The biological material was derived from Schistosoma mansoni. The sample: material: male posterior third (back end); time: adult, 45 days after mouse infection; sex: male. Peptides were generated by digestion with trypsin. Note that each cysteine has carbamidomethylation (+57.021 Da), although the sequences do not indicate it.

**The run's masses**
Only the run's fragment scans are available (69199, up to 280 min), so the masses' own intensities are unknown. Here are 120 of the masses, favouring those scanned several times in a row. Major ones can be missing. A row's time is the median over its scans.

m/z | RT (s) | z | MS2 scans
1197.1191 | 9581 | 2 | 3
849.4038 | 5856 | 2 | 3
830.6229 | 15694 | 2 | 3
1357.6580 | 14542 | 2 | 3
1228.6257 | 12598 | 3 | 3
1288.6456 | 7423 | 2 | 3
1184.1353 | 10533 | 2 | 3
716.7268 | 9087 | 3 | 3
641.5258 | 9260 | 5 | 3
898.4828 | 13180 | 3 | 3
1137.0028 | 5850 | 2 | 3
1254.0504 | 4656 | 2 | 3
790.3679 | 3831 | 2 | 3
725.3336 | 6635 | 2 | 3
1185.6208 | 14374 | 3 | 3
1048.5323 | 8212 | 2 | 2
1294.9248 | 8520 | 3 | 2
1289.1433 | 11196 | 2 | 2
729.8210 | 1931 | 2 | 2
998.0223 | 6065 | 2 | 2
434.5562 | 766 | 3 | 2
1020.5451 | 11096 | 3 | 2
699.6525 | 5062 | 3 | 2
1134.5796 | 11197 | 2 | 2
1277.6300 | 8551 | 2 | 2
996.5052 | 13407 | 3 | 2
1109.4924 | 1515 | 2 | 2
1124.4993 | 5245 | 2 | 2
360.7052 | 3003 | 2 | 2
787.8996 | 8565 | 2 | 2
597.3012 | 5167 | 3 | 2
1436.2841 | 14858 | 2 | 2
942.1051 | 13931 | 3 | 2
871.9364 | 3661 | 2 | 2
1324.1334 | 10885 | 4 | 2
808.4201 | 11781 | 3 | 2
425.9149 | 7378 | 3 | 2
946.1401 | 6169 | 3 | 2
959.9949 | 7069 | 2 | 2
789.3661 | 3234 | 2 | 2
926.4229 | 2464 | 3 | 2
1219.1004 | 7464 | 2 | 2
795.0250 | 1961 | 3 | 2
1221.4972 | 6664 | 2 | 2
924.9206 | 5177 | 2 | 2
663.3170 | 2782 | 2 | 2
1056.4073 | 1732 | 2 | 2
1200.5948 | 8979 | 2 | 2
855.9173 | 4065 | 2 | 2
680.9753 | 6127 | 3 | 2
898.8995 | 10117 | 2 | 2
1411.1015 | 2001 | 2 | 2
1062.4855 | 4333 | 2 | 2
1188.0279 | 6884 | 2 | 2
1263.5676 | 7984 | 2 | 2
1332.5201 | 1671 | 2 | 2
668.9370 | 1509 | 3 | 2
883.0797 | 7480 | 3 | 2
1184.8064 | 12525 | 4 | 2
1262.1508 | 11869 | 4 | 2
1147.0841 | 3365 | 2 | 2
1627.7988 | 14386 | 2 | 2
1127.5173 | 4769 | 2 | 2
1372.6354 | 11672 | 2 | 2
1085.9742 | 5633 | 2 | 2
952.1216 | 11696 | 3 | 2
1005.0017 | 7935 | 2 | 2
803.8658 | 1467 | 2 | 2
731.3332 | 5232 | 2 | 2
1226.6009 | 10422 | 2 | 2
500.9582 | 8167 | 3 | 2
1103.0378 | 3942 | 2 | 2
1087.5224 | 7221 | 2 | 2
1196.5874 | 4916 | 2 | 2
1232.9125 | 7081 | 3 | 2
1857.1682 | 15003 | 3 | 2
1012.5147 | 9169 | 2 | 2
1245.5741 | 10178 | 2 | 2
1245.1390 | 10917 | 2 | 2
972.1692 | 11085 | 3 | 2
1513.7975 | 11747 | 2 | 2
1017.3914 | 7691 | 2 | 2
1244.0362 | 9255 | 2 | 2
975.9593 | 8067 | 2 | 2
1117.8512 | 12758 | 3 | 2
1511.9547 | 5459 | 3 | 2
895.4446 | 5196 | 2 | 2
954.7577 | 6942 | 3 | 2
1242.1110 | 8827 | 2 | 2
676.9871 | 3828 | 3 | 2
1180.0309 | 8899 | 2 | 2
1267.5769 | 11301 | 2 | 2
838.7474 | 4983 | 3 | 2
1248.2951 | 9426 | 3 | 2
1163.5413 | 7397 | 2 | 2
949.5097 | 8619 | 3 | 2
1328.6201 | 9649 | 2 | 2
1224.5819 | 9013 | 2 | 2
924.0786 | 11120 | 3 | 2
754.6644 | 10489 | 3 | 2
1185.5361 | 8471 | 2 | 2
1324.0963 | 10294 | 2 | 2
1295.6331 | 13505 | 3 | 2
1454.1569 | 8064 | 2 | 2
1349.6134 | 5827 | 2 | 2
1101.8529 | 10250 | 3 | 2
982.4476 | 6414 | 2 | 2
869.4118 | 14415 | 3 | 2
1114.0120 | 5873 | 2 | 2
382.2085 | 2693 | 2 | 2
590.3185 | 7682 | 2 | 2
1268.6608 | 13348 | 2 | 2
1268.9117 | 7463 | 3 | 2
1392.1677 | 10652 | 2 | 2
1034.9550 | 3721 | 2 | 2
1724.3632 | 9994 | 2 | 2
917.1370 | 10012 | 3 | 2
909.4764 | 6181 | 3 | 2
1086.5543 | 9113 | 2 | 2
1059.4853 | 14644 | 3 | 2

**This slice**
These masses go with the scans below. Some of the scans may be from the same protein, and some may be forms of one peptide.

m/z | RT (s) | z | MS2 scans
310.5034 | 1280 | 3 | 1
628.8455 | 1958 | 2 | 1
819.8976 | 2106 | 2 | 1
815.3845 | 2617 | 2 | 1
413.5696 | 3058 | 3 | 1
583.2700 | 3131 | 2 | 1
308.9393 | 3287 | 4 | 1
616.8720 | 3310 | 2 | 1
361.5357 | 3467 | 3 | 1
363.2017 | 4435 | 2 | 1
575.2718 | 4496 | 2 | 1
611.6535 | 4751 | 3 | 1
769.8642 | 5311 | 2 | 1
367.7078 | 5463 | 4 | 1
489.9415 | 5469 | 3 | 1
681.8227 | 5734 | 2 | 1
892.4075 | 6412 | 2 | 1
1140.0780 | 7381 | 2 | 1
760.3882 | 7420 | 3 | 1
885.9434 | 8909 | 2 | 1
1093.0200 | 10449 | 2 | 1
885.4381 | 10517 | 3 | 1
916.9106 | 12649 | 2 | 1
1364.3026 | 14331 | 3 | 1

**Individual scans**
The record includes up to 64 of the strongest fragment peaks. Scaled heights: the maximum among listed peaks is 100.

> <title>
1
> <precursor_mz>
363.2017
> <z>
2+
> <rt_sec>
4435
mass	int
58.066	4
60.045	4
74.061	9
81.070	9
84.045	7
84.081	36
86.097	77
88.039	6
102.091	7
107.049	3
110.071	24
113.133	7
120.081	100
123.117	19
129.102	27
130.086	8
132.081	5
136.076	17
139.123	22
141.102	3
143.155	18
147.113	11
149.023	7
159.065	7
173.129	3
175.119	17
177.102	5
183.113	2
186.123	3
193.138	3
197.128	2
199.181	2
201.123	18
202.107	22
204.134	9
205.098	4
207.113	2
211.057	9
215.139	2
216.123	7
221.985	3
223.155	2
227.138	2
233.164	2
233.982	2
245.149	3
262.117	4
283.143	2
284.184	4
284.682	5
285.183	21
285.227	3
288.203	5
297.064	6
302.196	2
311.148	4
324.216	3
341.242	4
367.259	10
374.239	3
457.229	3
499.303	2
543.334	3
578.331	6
Best candidate: FGFGLGK [almost certain]
Peaks accounted for:
147.113 y1 +K
204.134 y2 +G
374.239 y4 +GL
578.331 y6 +GF
205.098 b2 +FG
129.102 y1-H2O
130.086 y1-NH3
186.123 y2-H2O
177.102 a2
262.117 internal GFG
84.081 Imm-K-NH3
86.097 Imm-L/I
120.081 Imm-F

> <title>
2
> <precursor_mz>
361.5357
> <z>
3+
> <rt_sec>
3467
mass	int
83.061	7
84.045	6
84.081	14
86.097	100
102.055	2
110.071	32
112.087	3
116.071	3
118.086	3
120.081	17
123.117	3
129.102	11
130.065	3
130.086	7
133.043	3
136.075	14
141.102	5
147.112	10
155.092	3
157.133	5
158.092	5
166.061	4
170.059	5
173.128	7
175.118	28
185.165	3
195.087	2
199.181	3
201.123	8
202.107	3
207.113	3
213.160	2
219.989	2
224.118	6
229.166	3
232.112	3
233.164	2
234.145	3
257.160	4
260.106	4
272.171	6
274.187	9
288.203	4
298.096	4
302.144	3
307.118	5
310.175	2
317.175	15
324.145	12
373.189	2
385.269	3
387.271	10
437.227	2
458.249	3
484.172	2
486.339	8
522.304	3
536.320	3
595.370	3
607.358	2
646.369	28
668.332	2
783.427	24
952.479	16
Best candidate: LWHCVIVR [almost certain]
Peaks accounted for:
175.118 y1 +R
274.187 y2 +V
387.271 y3 +I
486.339 y4 +V
646.369 y5 +C
783.427 y6 +H
437.227 b3 +LWH
158.092 y1-NH3
257.160 y2-NH3
952.479 y7-NH3
185.165 internal VI-CO
213.160 internal VI
232.112 internal CV-CO
260.106 internal CV
298.096 internal HC
324.145 internal WH
373.189 internal CVI
484.172 internal WHC
86.097 Imm-L/I
110.071 Imm-H
112.087 Imm-R-NH3
133.043 Imm-C(cam)

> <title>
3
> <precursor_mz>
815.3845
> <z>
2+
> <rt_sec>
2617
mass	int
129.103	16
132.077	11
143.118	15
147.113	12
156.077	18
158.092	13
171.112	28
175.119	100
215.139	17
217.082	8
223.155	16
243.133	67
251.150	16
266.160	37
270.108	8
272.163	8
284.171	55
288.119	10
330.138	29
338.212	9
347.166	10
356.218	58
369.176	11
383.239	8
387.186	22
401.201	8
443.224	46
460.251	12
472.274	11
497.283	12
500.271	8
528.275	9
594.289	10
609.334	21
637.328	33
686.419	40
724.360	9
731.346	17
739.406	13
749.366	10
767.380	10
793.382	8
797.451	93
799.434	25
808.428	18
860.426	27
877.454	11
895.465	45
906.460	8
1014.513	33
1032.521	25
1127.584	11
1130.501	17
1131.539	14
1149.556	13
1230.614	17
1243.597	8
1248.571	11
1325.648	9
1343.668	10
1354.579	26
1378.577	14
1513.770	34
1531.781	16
Best candidate: VATDLHSS[Phospho]LENVHK [almost certain]
Peaks accounted for:
147.113 y1 +K
284.171 y2 +H
383.239 y3 +V
497.283 y4 +N
739.406 y6 +LE
1130.501 y9 +HSS[Phospho]
171.112 b2 +VA
272.163 b3 +T
387.186 b4 +D
500.271 b5 +L
637.328 b6 +H
724.360 b7 +S
129.103 y1-H2O
266.160 y2-H2O
808.428 y7-H3PO4
895.465 y8-H3PO4
1032.521 y9-H3PO4
369.176 b4-H2O
793.382 b8-H3PO4
906.460 b9-H3PO4
1149.556 b11-H3PO4
143.118 a2
472.274 a5
609.334 a6
270.108 internal ATD-H2O
288.119 internal ATD
401.201 internal ATDL

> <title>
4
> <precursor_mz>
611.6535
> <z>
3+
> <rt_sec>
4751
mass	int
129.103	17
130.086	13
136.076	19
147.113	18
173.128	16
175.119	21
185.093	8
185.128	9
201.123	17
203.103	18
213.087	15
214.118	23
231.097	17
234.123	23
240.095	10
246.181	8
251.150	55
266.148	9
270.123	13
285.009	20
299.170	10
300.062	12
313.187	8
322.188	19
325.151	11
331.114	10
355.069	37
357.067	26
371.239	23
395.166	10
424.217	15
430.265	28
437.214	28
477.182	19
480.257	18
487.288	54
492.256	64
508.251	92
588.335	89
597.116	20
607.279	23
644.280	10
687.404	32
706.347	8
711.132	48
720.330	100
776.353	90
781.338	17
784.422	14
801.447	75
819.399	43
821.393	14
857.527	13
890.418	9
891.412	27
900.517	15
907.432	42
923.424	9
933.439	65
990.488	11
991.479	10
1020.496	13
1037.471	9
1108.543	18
Best candidate: LHADAPDVNVNVTGPSVK [almost certain]
Peaks accounted for:
147.113 y1 +K
246.181 y2 +V
430.265 y4 +PS
487.288 y5 +G
588.335 y6 +T
687.404 y7 +V
801.447 y8 +N
900.517 y9 +V
251.150 b2 +LH
322.188 b3 +A
437.214 b4 +D
508.251 b5 +A
720.330 b7 +PD
819.399 b8 +V
933.439 b9 +N
129.103 y1-H2O
130.086 y1-NH3
784.422 y8-NH3
480.257 a5
185.093 internal PS
213.087 internal PD
214.118 internal VN
313.187 internal VNV
395.166 internal HADA
Probable second peptide in the scan: LSLSNVDGPYR, charge 2, m/z 610.82; its peaks: y1 175.119, b2 201.123, y4 492.256, y5 607.279, y6 706.347, y8 907.432

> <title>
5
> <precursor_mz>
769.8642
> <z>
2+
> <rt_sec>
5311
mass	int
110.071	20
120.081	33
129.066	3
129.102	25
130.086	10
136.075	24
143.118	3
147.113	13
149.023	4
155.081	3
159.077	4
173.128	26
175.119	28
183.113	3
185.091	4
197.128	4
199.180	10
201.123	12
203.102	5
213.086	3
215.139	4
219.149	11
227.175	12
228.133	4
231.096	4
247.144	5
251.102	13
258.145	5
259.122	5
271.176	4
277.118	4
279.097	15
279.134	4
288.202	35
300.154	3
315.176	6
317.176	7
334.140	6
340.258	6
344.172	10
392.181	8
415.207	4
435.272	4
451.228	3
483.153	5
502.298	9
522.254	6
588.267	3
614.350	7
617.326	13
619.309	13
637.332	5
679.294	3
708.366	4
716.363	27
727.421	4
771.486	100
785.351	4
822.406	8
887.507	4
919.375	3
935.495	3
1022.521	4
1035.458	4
Best candidate: SSNNNSLNASDFLR [almost certain]
Peaks accounted for:
175.119 y1 +R
288.202 y2 +L
435.272 y3 +F
637.332 y5 +SD
708.366 y6 +A
822.406 y7 +N
935.495 y8 +L
1022.521 y9 +S
271.176 y2-NH3
619.309 y5-H2O
120.081 Imm-F

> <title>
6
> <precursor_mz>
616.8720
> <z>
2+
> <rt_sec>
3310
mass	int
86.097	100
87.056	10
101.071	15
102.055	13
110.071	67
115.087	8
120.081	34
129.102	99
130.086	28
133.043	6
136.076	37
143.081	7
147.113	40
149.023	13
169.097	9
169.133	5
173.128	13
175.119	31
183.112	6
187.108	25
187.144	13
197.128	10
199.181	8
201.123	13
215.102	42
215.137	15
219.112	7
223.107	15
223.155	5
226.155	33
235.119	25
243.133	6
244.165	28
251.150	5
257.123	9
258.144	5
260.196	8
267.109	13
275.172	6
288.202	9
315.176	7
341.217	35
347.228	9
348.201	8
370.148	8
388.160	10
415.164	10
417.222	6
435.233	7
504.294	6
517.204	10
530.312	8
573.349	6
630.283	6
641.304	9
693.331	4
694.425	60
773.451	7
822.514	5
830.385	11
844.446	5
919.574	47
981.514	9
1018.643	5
Best candidate: VDVPKPHISIK [almost certain]
Peaks accounted for:
147.113 y1 +K
260.196 y2 +I
347.228 y3 +S
694.425 y6 +PHI
822.514 y7 +K
919.574 y8 +P
1018.643 y9 +V
215.102 b2 +VD
129.102 y1-H2O
130.086 y1-NH3
187.108 a2
348.201 internal PHI
435.233 internal PHIS
573.349 internal PKPHI
86.097 Imm-L/I
110.071 Imm-H
Probable second peptide in the scan: SYHELFNPPK, charge 2, m/z 616.31; its peaks: y2 244.165, y3 341.217, b3 388.160, b4 517.204, b5 630.283, y8 981.514

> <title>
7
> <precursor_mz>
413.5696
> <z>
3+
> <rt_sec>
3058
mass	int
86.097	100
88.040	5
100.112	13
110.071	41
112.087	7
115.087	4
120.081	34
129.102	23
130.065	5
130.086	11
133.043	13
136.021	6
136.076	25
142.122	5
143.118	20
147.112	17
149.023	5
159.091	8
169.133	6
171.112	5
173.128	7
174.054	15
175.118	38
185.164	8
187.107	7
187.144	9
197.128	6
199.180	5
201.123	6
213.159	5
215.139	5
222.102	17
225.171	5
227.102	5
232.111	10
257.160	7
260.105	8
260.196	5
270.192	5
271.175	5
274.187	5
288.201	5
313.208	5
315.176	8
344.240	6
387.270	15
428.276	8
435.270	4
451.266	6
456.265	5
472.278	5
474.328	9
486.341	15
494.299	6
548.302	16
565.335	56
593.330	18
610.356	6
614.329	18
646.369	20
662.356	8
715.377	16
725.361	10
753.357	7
Relative to scan 2, this peptide measures about 156.10 Da heavier. Shared peaks include that scan's y1, y2, y3, y4 and y5. Moved by the same mass: that scan's b3 to 593.330 (b4 here).
Best candidate: RLWHCVIVR [almost certain]
Peaks accounted for:
175.118 y1 +R
274.187 y2 +V
387.270 y3 +I
486.341 y4 +V
646.369 y5 +C
270.192 b2 +RL
593.330 b4 +WH
753.357 b5 +C
257.160 y2-NH3
315.176 y5-NH3++
428.276 a3
565.335 a4
725.361 a5
86.097 Imm-L/I
110.071 Imm-H
112.087 Imm-R-NH3
133.043 Imm-C(cam)
159.091 Imm-W

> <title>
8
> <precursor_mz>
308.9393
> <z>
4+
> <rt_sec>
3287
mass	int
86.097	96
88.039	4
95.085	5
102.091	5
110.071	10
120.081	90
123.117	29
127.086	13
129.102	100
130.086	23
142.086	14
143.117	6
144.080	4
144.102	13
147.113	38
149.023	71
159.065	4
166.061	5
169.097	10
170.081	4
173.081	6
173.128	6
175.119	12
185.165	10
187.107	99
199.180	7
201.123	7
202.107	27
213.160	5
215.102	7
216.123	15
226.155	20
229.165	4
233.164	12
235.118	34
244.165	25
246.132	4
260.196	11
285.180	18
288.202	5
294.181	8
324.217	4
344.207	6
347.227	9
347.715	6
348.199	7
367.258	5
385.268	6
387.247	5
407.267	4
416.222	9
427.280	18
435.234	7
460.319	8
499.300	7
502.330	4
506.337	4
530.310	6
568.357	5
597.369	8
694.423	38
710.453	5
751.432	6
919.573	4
Same neutral mass as scan 6, in a different charge state and at about the same time. The peaks in common include that scan's b2, y1, y2, y3, y6 and y8.
Best candidate: VDVPKPHISIK [almost certain]
Peaks accounted for:
147.113 y1 +K
260.196 y2 +I
347.227 y3 +S
597.369 y5 +HI
694.423 y6 +P
347.715 y6++
919.573 y8 +PK
215.102 b2 +VD
129.102 y1-H2O
130.086 y1-NH3
187.107 a2
435.234 internal PHIS
86.097 Imm-L/I
88.039 Imm-D
110.071 Imm-H

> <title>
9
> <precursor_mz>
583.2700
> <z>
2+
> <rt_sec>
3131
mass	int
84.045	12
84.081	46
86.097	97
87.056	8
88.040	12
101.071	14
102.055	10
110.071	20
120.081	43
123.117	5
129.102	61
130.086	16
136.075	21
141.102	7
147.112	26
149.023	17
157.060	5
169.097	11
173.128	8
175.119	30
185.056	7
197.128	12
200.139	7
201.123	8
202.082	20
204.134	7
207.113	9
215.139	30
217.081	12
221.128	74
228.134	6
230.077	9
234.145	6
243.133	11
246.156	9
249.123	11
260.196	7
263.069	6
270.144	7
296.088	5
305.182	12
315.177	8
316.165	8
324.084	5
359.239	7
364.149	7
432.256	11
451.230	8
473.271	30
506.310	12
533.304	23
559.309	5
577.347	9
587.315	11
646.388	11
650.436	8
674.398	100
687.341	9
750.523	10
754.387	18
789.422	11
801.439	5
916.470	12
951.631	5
Best candidate: NDM[Oxidation]DPAFIAR [almost certain]
Peaks accounted for:
175.119 y1 +R
246.156 y2 +A
359.239 y3 +I
506.310 y4 +F
577.347 y5 +A
674.398 y6 +P
789.422 y7 +D
230.077 b2 +ND
87.056 a1
202.082 a2
316.165 internal PAF
86.097 Imm-L/I
88.040 Imm-D
120.081 Imm-F

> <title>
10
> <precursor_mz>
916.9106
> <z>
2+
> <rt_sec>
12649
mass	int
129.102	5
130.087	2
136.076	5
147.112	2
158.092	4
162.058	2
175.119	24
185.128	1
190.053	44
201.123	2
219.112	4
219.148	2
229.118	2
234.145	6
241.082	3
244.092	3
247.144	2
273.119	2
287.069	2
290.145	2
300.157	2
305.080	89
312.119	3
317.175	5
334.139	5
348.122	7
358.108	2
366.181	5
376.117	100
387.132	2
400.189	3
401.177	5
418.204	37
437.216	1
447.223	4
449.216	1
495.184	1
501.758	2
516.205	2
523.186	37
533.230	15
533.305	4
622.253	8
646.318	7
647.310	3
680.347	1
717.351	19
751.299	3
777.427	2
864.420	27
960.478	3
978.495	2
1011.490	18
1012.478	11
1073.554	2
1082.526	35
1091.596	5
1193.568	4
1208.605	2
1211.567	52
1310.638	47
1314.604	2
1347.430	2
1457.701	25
Best candidate: [Acetyl]-M[Oxidation]DAFVEAFFAIDQDR [almost certain]
Peaks accounted for:
175.119 y1 +R
290.145 y2 +D
418.204 y3 +Q
533.230 y4 +D
646.318 y5 +I
717.351 y6 +A
864.420 y7 +F
1011.490 y8 +F
1082.526 y9 +A
1211.567 y10 +E
1310.638 y11 +V
1457.701 y12 +F
190.053 b1 +[Acetyl]-M[Oxidation]
305.080 b2 +D
376.117 b3 +A
523.186 b4 +F
622.253 b5 +V
751.299 b6 +E
158.092 y1-NH3
273.119 y2-NH3
400.189 y3-H2O
401.177 y3-NH3
516.205 y4-NH3
647.310 y11-NH3++
241.082 b2-CH4SO
287.069 b2-H2O
312.119 b3-CH4SO
358.108 b3-H2O
162.058 a1
348.122 a3
185.128 internal AI
201.123 internal VE-CO
219.112 internal AF
219.148 internal FV-CO
229.118 internal VE
244.092 internal DQ
247.144 internal FV
300.157 internal VEA
334.139 internal DAF
366.181 internal AFF
437.216 internal AFFA
447.223 internal AFVE

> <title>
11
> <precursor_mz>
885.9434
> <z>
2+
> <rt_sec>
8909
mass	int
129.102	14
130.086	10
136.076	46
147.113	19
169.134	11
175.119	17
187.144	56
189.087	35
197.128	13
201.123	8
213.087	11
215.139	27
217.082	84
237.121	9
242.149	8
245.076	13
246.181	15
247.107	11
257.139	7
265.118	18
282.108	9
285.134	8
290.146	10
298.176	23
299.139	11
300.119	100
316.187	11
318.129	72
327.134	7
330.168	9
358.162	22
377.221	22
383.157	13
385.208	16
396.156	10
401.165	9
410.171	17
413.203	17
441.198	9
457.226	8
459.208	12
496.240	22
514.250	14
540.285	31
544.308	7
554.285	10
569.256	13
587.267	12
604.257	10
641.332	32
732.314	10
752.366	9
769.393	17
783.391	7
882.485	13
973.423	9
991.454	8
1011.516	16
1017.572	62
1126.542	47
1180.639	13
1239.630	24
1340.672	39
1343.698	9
Best candidate: SETITIDELQTYMVK [almost certain]
Peaks accounted for:
147.113 y1 +K
246.181 y2 +V
377.221 y3 +M
540.285 y4 +Y
641.332 y5 +T
769.393 y6 +Q
1011.516 y8 +EL
1126.542 y9 +D
1239.630 y10 +I
1340.672 y11 +T
217.082 b2 +SE
318.129 b3 +T
129.102 y1-H2O
130.086 y1-NH3
752.366 y6-NH3
300.119 b3-H2O
413.203 b4-H2O
514.250 b5-H2O
189.087 a2
187.144 internal TI-CO
197.128 internal TI-H2O
215.139 internal TI
237.121 internal TY-CO
242.149 internal LQ
245.076 internal DE
247.107 internal TY-H2O
265.118 internal TY
298.176 internal TIT-H2O
316.187 internal TIT
330.168 internal TID
358.162 internal IDE
396.156 internal TYM
459.208 internal TIDE
136.076 Imm-Y

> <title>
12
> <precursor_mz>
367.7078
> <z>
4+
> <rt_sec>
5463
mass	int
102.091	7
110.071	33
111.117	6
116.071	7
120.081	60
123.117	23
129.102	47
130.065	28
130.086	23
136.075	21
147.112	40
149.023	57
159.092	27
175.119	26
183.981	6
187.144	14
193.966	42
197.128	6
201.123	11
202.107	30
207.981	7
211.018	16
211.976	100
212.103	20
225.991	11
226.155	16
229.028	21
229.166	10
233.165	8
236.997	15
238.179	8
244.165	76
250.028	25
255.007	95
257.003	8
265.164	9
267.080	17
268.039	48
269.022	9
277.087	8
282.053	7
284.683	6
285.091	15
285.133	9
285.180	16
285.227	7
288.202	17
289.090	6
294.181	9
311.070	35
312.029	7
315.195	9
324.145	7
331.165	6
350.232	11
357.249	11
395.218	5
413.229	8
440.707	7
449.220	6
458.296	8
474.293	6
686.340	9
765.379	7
Best candidate: KFHWSPNITLPK [almost certain]
Peaks accounted for:
147.112 y1 +K
244.165 y2 +P
357.249 y3 +L
458.296 y4 +T
413.229 b3 +KFH
686.340 b5 +WS
449.220 b7++ +PN
129.102 y1-H2O
130.086 y1-NH3
226.155 y2-H2O
395.218 b3-H2O
765.379 b6-H2O
440.707 b7-NH3++
110.071 Imm-H
120.081 Imm-F
159.092 Imm-W

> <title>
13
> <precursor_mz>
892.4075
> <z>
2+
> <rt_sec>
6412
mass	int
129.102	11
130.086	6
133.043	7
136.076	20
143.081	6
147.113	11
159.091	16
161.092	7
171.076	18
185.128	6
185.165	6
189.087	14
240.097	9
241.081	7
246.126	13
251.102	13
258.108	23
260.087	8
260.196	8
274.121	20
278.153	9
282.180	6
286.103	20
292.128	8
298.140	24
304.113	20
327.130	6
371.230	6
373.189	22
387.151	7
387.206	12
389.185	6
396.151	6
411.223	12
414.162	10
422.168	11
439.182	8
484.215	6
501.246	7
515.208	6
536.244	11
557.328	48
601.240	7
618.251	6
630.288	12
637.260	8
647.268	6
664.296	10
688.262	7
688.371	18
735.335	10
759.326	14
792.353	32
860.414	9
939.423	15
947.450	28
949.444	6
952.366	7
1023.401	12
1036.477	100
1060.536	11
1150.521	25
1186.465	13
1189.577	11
Best candidate: STDYQEISGDMPAELK [almost certain]
Peaks accounted for:
147.113 y1 +K
260.196 y2 +L
557.328 y5 +PAE
688.371 y6 +M
860.414 y8 +GD
947.450 y9 +S
1060.536 y10 +I
1189.577 y11 +E
189.087 b2 +ST
304.113 b3 +D
129.102 y1-H2O
130.086 y1-NH3
371.230 y3-H2O
171.076 b2-H2O
286.103 b3-H2O
161.092 a2
260.087 internal SGD
298.140 internal PAE
411.223 internal PAEL
136.076 Imm-Y
Probable second peptide in the scan: STSSSWNPFGAQEEMK, charge 2, m/z 893.39; its peaks: y2 278.153, y5 664.296, y6 735.335, y7 792.353, y8 939.423, y9 1036.477, y10 1150.521

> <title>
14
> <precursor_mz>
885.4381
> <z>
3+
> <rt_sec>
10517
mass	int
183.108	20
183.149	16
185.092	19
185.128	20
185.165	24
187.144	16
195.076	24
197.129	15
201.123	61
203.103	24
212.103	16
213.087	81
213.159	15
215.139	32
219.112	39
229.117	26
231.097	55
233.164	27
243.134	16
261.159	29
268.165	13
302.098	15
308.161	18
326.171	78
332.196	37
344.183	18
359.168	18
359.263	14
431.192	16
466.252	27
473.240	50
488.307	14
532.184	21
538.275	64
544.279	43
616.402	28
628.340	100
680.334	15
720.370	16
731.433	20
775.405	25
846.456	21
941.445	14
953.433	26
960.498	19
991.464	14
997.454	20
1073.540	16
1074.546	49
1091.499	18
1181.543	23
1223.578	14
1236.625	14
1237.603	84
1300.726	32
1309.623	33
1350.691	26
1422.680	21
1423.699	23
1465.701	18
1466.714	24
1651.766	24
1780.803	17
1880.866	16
Best candidate: ETIFAIVTEGEDIYNNNDKELVK [highly likely]
Peaks accounted for:
359.263 y3 +LVK
488.307 y4 +E
616.402 y5 +K
731.433 y6 +D
1073.540 y9 +NNN
1236.625 y10 +Y
1880.866 y16
231.097 b2 +ET
344.183 b3 +I
213.087 b2-H2O
326.171 b3-H2O
473.240 b4-H2O
544.279 b5-H2O
203.103 a2
302.098 internal GED
332.196 internal IFA

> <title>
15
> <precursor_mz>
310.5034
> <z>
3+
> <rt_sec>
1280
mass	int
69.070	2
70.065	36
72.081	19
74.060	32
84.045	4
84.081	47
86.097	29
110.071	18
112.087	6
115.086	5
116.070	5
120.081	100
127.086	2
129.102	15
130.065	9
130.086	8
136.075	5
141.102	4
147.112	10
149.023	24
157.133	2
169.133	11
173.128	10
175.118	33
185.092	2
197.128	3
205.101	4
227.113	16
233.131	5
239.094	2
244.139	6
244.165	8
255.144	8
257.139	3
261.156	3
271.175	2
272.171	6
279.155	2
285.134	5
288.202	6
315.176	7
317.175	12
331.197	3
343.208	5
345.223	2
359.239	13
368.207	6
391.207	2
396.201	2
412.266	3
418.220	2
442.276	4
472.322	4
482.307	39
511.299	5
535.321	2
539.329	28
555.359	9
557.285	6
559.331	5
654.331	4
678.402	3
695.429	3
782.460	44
Best candidate: KFHWSPK [highly likely]
Peaks accounted for:
147.112 y1 +K
74.060 y1++
244.165 y2 +P
331.197 y3 +S
654.331 y5 +HW
129.102 y1-H2O
130.086 y1-NH3
396.201 b3-NH3
70.065 Imm-P
84.081 Imm-K-NH3
110.071 Imm-H
120.081 Imm-F
Probable second peptide in the scan: FSRPVAPR, charge 3, m/z 310.51; its peaks: y1 175.118, y2 272.171, y3 343.208, b3 391.207, y4 442.276, y5 539.329, y6 695.429, y7 782.460

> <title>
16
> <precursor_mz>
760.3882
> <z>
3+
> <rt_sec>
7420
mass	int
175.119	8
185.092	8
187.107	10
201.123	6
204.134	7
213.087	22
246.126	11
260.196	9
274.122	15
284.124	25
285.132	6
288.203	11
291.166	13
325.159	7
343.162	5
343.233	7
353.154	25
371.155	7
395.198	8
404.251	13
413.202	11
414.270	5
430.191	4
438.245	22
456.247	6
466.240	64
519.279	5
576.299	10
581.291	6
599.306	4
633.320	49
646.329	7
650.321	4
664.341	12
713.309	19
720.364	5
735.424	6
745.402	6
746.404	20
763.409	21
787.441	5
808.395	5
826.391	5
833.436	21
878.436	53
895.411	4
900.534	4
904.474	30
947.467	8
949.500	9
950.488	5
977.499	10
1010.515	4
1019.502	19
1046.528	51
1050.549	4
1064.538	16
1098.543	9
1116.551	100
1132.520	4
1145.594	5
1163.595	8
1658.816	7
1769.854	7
Best candidate: ASGHLPTVDVSVPDASLGGDLSGK [almost certain]
Peaks accounted for:
204.134 y2 +GK
291.166 y3 +S
404.251 y4 +L
519.279 y5 +D
576.299 y6 +G
633.320 y7 +G
746.404 y8 +L
833.436 y9 +S
904.474 y10 +A
1019.502 y11 +D
1116.551 y12 +P
353.154 b4
466.240 b5 +L
664.341 b7 +PT
763.409 b8 +V
878.436 b9 +D
977.499 b10 +V
1064.538 b11 +S
1163.595 b12 +V
187.107 y2-NH3
1098.543 y12-H2O
599.306 y13-H2O++
646.329 b7-H2O
745.402 b8-H2O
1046.528 b11-H2O
1145.594 b12-H2O
325.159 a4
438.245 a5
185.092 internal PD-CO
201.123 internal TV
213.087 internal PD
284.124 internal PDA
343.162 internal LGGD
371.155 internal PDAS
413.202 internal PTVD

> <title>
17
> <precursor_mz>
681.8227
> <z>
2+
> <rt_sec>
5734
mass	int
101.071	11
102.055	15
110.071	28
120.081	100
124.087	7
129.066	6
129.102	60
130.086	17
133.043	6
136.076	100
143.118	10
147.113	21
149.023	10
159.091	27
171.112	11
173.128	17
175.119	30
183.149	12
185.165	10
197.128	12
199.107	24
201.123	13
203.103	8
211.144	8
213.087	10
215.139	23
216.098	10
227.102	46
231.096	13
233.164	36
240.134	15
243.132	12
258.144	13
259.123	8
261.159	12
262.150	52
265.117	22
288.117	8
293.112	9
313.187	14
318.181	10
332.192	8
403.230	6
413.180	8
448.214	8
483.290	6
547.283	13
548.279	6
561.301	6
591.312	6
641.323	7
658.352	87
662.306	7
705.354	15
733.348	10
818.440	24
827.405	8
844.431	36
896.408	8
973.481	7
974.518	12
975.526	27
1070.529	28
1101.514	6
Best candidate: YEPEWPIGESR [almost certain]
Peaks accounted for:
175.119 y1 +R
262.150 y2 +S
448.214 y4 +GE
561.301 y5 +I
658.352 y6 +P
844.431 y7 +W
973.481 y8 +E
1070.529 y9 +P
293.112 b2 +YE
641.323 y6-NH3
827.405 y7-NH3
265.117 a2
413.180 internal PEW
102.055 Imm-E
136.076 Imm-Y
159.091 Imm-W
Probable second peptide in the scan: FLGFYADGSAGQK, charge 2, m/z 680.83; its peaks: y1 147.113, b2 261.159, b3 318.181, y3 332.192, y4 403.230, y6 547.283, y7 662.306, y8 733.348, y9 896.408

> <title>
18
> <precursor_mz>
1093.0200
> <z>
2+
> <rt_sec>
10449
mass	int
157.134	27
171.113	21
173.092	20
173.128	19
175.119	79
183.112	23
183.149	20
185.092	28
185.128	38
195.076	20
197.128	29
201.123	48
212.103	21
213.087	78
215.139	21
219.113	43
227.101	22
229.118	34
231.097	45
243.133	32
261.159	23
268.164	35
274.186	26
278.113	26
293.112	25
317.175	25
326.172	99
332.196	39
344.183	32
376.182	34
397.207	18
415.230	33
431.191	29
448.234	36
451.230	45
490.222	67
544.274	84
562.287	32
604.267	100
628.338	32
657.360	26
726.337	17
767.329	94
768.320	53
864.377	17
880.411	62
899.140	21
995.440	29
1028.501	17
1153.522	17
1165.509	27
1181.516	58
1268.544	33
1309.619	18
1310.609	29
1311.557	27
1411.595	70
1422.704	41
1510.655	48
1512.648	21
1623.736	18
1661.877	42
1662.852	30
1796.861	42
Against scan 14, the neutral mass is about 469.27 Da lighter. Shared peaks include scan 14's b2 and b3. Moved by the same mass: that scan's y9 to 604.267 (y5 here), y16 to 1411.595 (y12 here).
Best candidate: ETIFAIVTEGEDIYNNNDK [almost certain]
Peaks accounted for:
376.182 y3 +NDK
490.222 y4 +N
604.267 y5 +N
767.329 y6 +Y
880.411 y7 +I
995.440 y8 +D
1181.516 y10 +GE
1411.595 y12 +TE
1510.655 y13 +V
1623.736 y14 +I
1028.501 y18++
231.097 b2 +ET
344.183 b3 +I
562.287 b5 +FA
213.087 b2-H2O
326.172 b3-H2O
544.274 b5-H2O
657.360 b6-H2O
157.134 internal AI-CO
173.128 internal VT-CO
183.112 internal VT-H2O
185.128 internal AI
197.128 internal TI-H2O
201.123 internal VT
215.139 internal TI
219.113 internal FA
229.118 internal DI
261.159 internal IF
278.113 internal YN
332.196 internal IFA

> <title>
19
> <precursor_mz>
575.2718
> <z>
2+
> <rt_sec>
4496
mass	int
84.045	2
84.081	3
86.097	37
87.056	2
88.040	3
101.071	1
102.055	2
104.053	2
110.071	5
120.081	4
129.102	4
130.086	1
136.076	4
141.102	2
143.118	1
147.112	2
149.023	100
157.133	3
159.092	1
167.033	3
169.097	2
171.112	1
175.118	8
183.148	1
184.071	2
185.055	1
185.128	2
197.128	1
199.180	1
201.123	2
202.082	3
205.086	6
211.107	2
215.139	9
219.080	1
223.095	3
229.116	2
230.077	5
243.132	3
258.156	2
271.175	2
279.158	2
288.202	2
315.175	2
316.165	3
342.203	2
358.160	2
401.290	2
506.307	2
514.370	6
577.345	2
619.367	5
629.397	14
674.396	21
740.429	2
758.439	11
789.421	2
Compared with scan 9, the neutral mass is about 16.00 Da lighter. Recurring here: that scan's b2, y1, y4, y5, y6 and y7.
Best candidate: NDMDPAFIAR [almost certain]
Peaks accounted for:
175.118 y1 +R
506.307 y4 +FIA
577.345 y5 +A
674.396 y6 +P
789.421 y7 +D
230.077 b2 +ND
87.056 a1
202.082 a2
316.165 internal PAF
86.097 Imm-L/I
88.040 Imm-D
104.053 Imm-M
120.081 Imm-F

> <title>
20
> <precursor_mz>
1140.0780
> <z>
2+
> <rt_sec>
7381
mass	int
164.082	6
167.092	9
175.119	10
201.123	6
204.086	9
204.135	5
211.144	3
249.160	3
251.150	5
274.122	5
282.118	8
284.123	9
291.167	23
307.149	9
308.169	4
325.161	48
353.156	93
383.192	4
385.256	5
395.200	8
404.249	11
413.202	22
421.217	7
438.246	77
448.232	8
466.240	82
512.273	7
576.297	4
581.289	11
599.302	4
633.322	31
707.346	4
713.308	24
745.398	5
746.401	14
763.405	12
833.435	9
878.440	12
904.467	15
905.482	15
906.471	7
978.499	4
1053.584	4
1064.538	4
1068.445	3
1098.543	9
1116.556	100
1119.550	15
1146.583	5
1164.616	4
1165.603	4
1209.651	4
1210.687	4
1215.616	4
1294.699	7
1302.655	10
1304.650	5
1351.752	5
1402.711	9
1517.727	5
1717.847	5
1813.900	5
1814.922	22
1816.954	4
Same neutral mass as scan 16, in a different charge state. The peaks in common include that scan's y3, y4, y6, y7, y8, y9, y10 and y12.
Best candidate: ASGHLPTVDVSVPDASLGGDLSGK [almost certain]
Peaks accounted for:
204.135 y2 +GK
291.167 y3 +S
404.249 y4 +L
576.297 y6 +GD
633.322 y7 +G
746.401 y8 +L
833.435 y9 +S
904.467 y10 +A
1116.556 y12 +PD
1215.616 y13 +V
1302.655 y14 +S
1813.900 y19
353.156 b4
466.240 b5 +L
763.405 b8 +PTV
878.440 b9 +D
1064.538 b11 +VS
1098.543 y12-H2O
599.302 y13-H2O++
448.232 b5-H2O
745.398 b8-H2O
325.161 a4
438.246 a5
201.123 internal TV
211.144 internal LP
251.150 internal HL
282.118 internal SGH
284.123 internal PDA
308.169 internal GHL
383.192 internal VPDA
413.202 internal PTVD
512.273 internal PTVDV

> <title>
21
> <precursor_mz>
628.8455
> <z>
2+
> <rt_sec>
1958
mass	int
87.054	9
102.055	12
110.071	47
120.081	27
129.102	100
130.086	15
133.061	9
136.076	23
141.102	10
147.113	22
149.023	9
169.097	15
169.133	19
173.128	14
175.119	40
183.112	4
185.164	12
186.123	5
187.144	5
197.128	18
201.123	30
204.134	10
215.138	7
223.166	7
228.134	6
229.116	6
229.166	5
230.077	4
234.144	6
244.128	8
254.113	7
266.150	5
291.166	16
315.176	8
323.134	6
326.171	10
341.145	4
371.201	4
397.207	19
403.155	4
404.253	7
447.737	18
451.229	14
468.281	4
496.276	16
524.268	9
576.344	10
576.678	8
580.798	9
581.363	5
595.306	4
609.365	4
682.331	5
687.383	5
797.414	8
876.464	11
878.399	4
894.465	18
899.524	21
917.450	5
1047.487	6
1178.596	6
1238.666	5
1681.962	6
Best candidate: NDKPVEAVISGK [highly likely]
Peaks accounted for:
147.113 y1 +K
204.134 y2 +G
291.166 y3 +S
404.253 y4 +I
899.524 y9
230.077 b2 +ND
129.102 y1-H2O
130.086 y1-NH3
186.123 y2-H2O
341.145 b3-NH3
87.054 a1
102.055 Imm-E

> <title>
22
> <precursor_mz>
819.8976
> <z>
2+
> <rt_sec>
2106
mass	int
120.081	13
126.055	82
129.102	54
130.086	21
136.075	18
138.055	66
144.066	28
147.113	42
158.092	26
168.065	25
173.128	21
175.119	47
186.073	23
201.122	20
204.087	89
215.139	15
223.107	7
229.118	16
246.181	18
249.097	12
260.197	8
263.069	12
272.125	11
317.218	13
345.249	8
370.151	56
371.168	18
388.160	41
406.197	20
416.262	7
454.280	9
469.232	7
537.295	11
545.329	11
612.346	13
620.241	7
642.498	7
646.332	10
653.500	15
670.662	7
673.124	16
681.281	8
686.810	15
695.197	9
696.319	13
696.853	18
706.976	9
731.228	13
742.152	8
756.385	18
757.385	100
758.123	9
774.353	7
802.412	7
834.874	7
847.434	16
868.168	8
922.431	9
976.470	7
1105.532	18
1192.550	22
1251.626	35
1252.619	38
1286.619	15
Best candidate: SYHPAENLDASHGIK [highly likely]
Peaks accounted for:
147.113 y1 +K
260.197 y2 +I
317.218 y3 +G
454.280 y4 +H
612.346 y6 +AS
1251.626 y12
388.160 b3 +SYH
129.102 y1-H2O
130.086 y1-NH3
370.151 b3-H2O
223.107 a2
136.075 Imm-Y
1252.619 y12 M+1

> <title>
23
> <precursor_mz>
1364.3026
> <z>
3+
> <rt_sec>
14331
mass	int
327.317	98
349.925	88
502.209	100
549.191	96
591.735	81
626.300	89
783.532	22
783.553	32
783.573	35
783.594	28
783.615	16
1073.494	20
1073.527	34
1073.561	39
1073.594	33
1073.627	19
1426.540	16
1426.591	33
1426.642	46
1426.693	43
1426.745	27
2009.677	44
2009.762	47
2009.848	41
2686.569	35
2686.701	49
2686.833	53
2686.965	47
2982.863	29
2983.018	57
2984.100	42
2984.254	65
Best candidate: not identified

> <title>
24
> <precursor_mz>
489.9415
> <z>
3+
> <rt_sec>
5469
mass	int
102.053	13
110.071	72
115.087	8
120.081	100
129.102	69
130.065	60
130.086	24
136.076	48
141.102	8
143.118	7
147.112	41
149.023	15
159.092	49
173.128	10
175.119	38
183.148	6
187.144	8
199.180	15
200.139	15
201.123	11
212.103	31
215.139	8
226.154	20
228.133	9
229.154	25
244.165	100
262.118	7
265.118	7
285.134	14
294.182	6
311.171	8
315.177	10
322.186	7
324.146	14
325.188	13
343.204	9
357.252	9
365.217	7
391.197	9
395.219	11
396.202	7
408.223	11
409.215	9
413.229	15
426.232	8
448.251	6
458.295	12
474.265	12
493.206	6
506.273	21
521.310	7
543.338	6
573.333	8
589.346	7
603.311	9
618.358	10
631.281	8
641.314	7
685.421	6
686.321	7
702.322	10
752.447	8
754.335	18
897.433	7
The same neutral mass as scan 12, in a different charge state and at about the same time. The peaks in common include scan 12's b3, y1, y2, y3 and y4.
Best candidate: KFHWSPNITLPK [almost certain]
Peaks accounted for:
147.112 y1 +K
244.165 y2 +P
357.252 y3 +L
458.295 y4 +T
685.421 y6 +NI
413.229 b3 +KFH
897.433 b7
129.102 y1-H2O
130.086 y1-NH3
226.154 y2-H2O
395.219 b3-H2O
396.202 b3-NH3
325.188 internal PNI
426.232 internal PNIT
110.071 Imm-H
120.081 Imm-F
159.092 Imm-W

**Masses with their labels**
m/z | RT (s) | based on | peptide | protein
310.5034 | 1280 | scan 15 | KFHWSPK | Neuroblast differentiation-associated protein AHNAK (A0A913KUR9)
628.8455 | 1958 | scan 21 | NDKPVEAVISGK | Neuroblast differentiation-associated protein AHNAK (A0A913KUR9)
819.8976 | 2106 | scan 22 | SYHPAENLDASHGIK | Neuroblast differentiation-associated protein AHNAK (A0A913KUR9)
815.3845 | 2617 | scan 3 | VATDLHSS[Phospho]LENVHK | SmTAL7
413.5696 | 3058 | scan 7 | RLWHCVIVR | SmTAL7
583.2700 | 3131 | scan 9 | NDM[Oxidation]DPAFIAR | SmTAL7
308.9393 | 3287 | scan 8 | VDVPKPHISIK | Neuroblast differentiation-associated protein AHNAK (A0A913KUR9)
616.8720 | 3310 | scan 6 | VDVPKPHISIK | Neuroblast differentiation-associated protein AHNAK (A0A913KUR9)
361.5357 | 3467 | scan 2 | LWHCVIVR | SmTAL7
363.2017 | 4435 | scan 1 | FGFGLGK | Neuroblast differentiation-associated protein AHNAK (A0A913KUR9)
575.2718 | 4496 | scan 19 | NDMDPAFIAR | SmTAL7
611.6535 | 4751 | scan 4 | LHADAPDVNVNVTGPSVK | Neuroblast differentiation-associated protein AHNAK (A0A913KUR9)
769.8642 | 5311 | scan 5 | SSNNNSLNASDFLR | Neuroblast differentiation-associated protein AHNAK (A0A913KUR9)
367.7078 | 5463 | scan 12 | KFHWSPNITLPK | Neuroblast differentiation-associated protein AHNAK (A0A913KUR9)
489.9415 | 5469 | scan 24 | KFHWSPNITLPK | Neuroblast differentiation-associated protein AHNAK (A0A913KUR9)
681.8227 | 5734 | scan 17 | YEPEWPIGESR | Neuroblast differentiation-associated protein AHNAK (A0A913KUR9)
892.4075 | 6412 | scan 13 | STDYQEISGDMPAELK | SmTAL7
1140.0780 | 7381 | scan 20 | ASGHLPTVDVSVPDASLGGDLSGK | Neuroblast differentiation-associated protein AHNAK (A0A913KUR9)
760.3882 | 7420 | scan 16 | ASGHLPTVDVSVPDASLGGDLSGK | Neuroblast differentiation-associated protein AHNAK (A0A913KUR9)
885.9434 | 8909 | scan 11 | SETITIDELQTYMVK | SmTAL7
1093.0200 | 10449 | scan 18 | ETIFAIVTEGEDIYNNNDK | SmTAL7
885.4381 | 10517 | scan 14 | ETIFAIVTEGEDIYNNNDKELVK | SmTAL7
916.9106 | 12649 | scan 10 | [Acetyl]-M[Oxidation]DAFVEAFFAIDQDR | SmTAL7
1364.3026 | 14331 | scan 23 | unknown | -

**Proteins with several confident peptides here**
- Scans 1, 4, 5, 6, 8, 12, 15, 16, 17, 20, 21, 22 and 24: 10 peptides of Neuroblast differentiation-associated protein AHNAK (A0A913KUR9). These scans cover residues 343-354, 493-504, 516-533, 539-562, 637-647, 651-657, 699-705, 1044-1058, 1234-1247 and 1311-1321 of its 1408 residues.
- Scans 2, 3, 7, 9, 10, 11, 13, 14, 18 and 19: 9 peptides of Tegumental antigen (SmTAL7, I4EC26). These scans cover residues 4-43, 84-97, 125-163 and 175-183 of its 215 residues.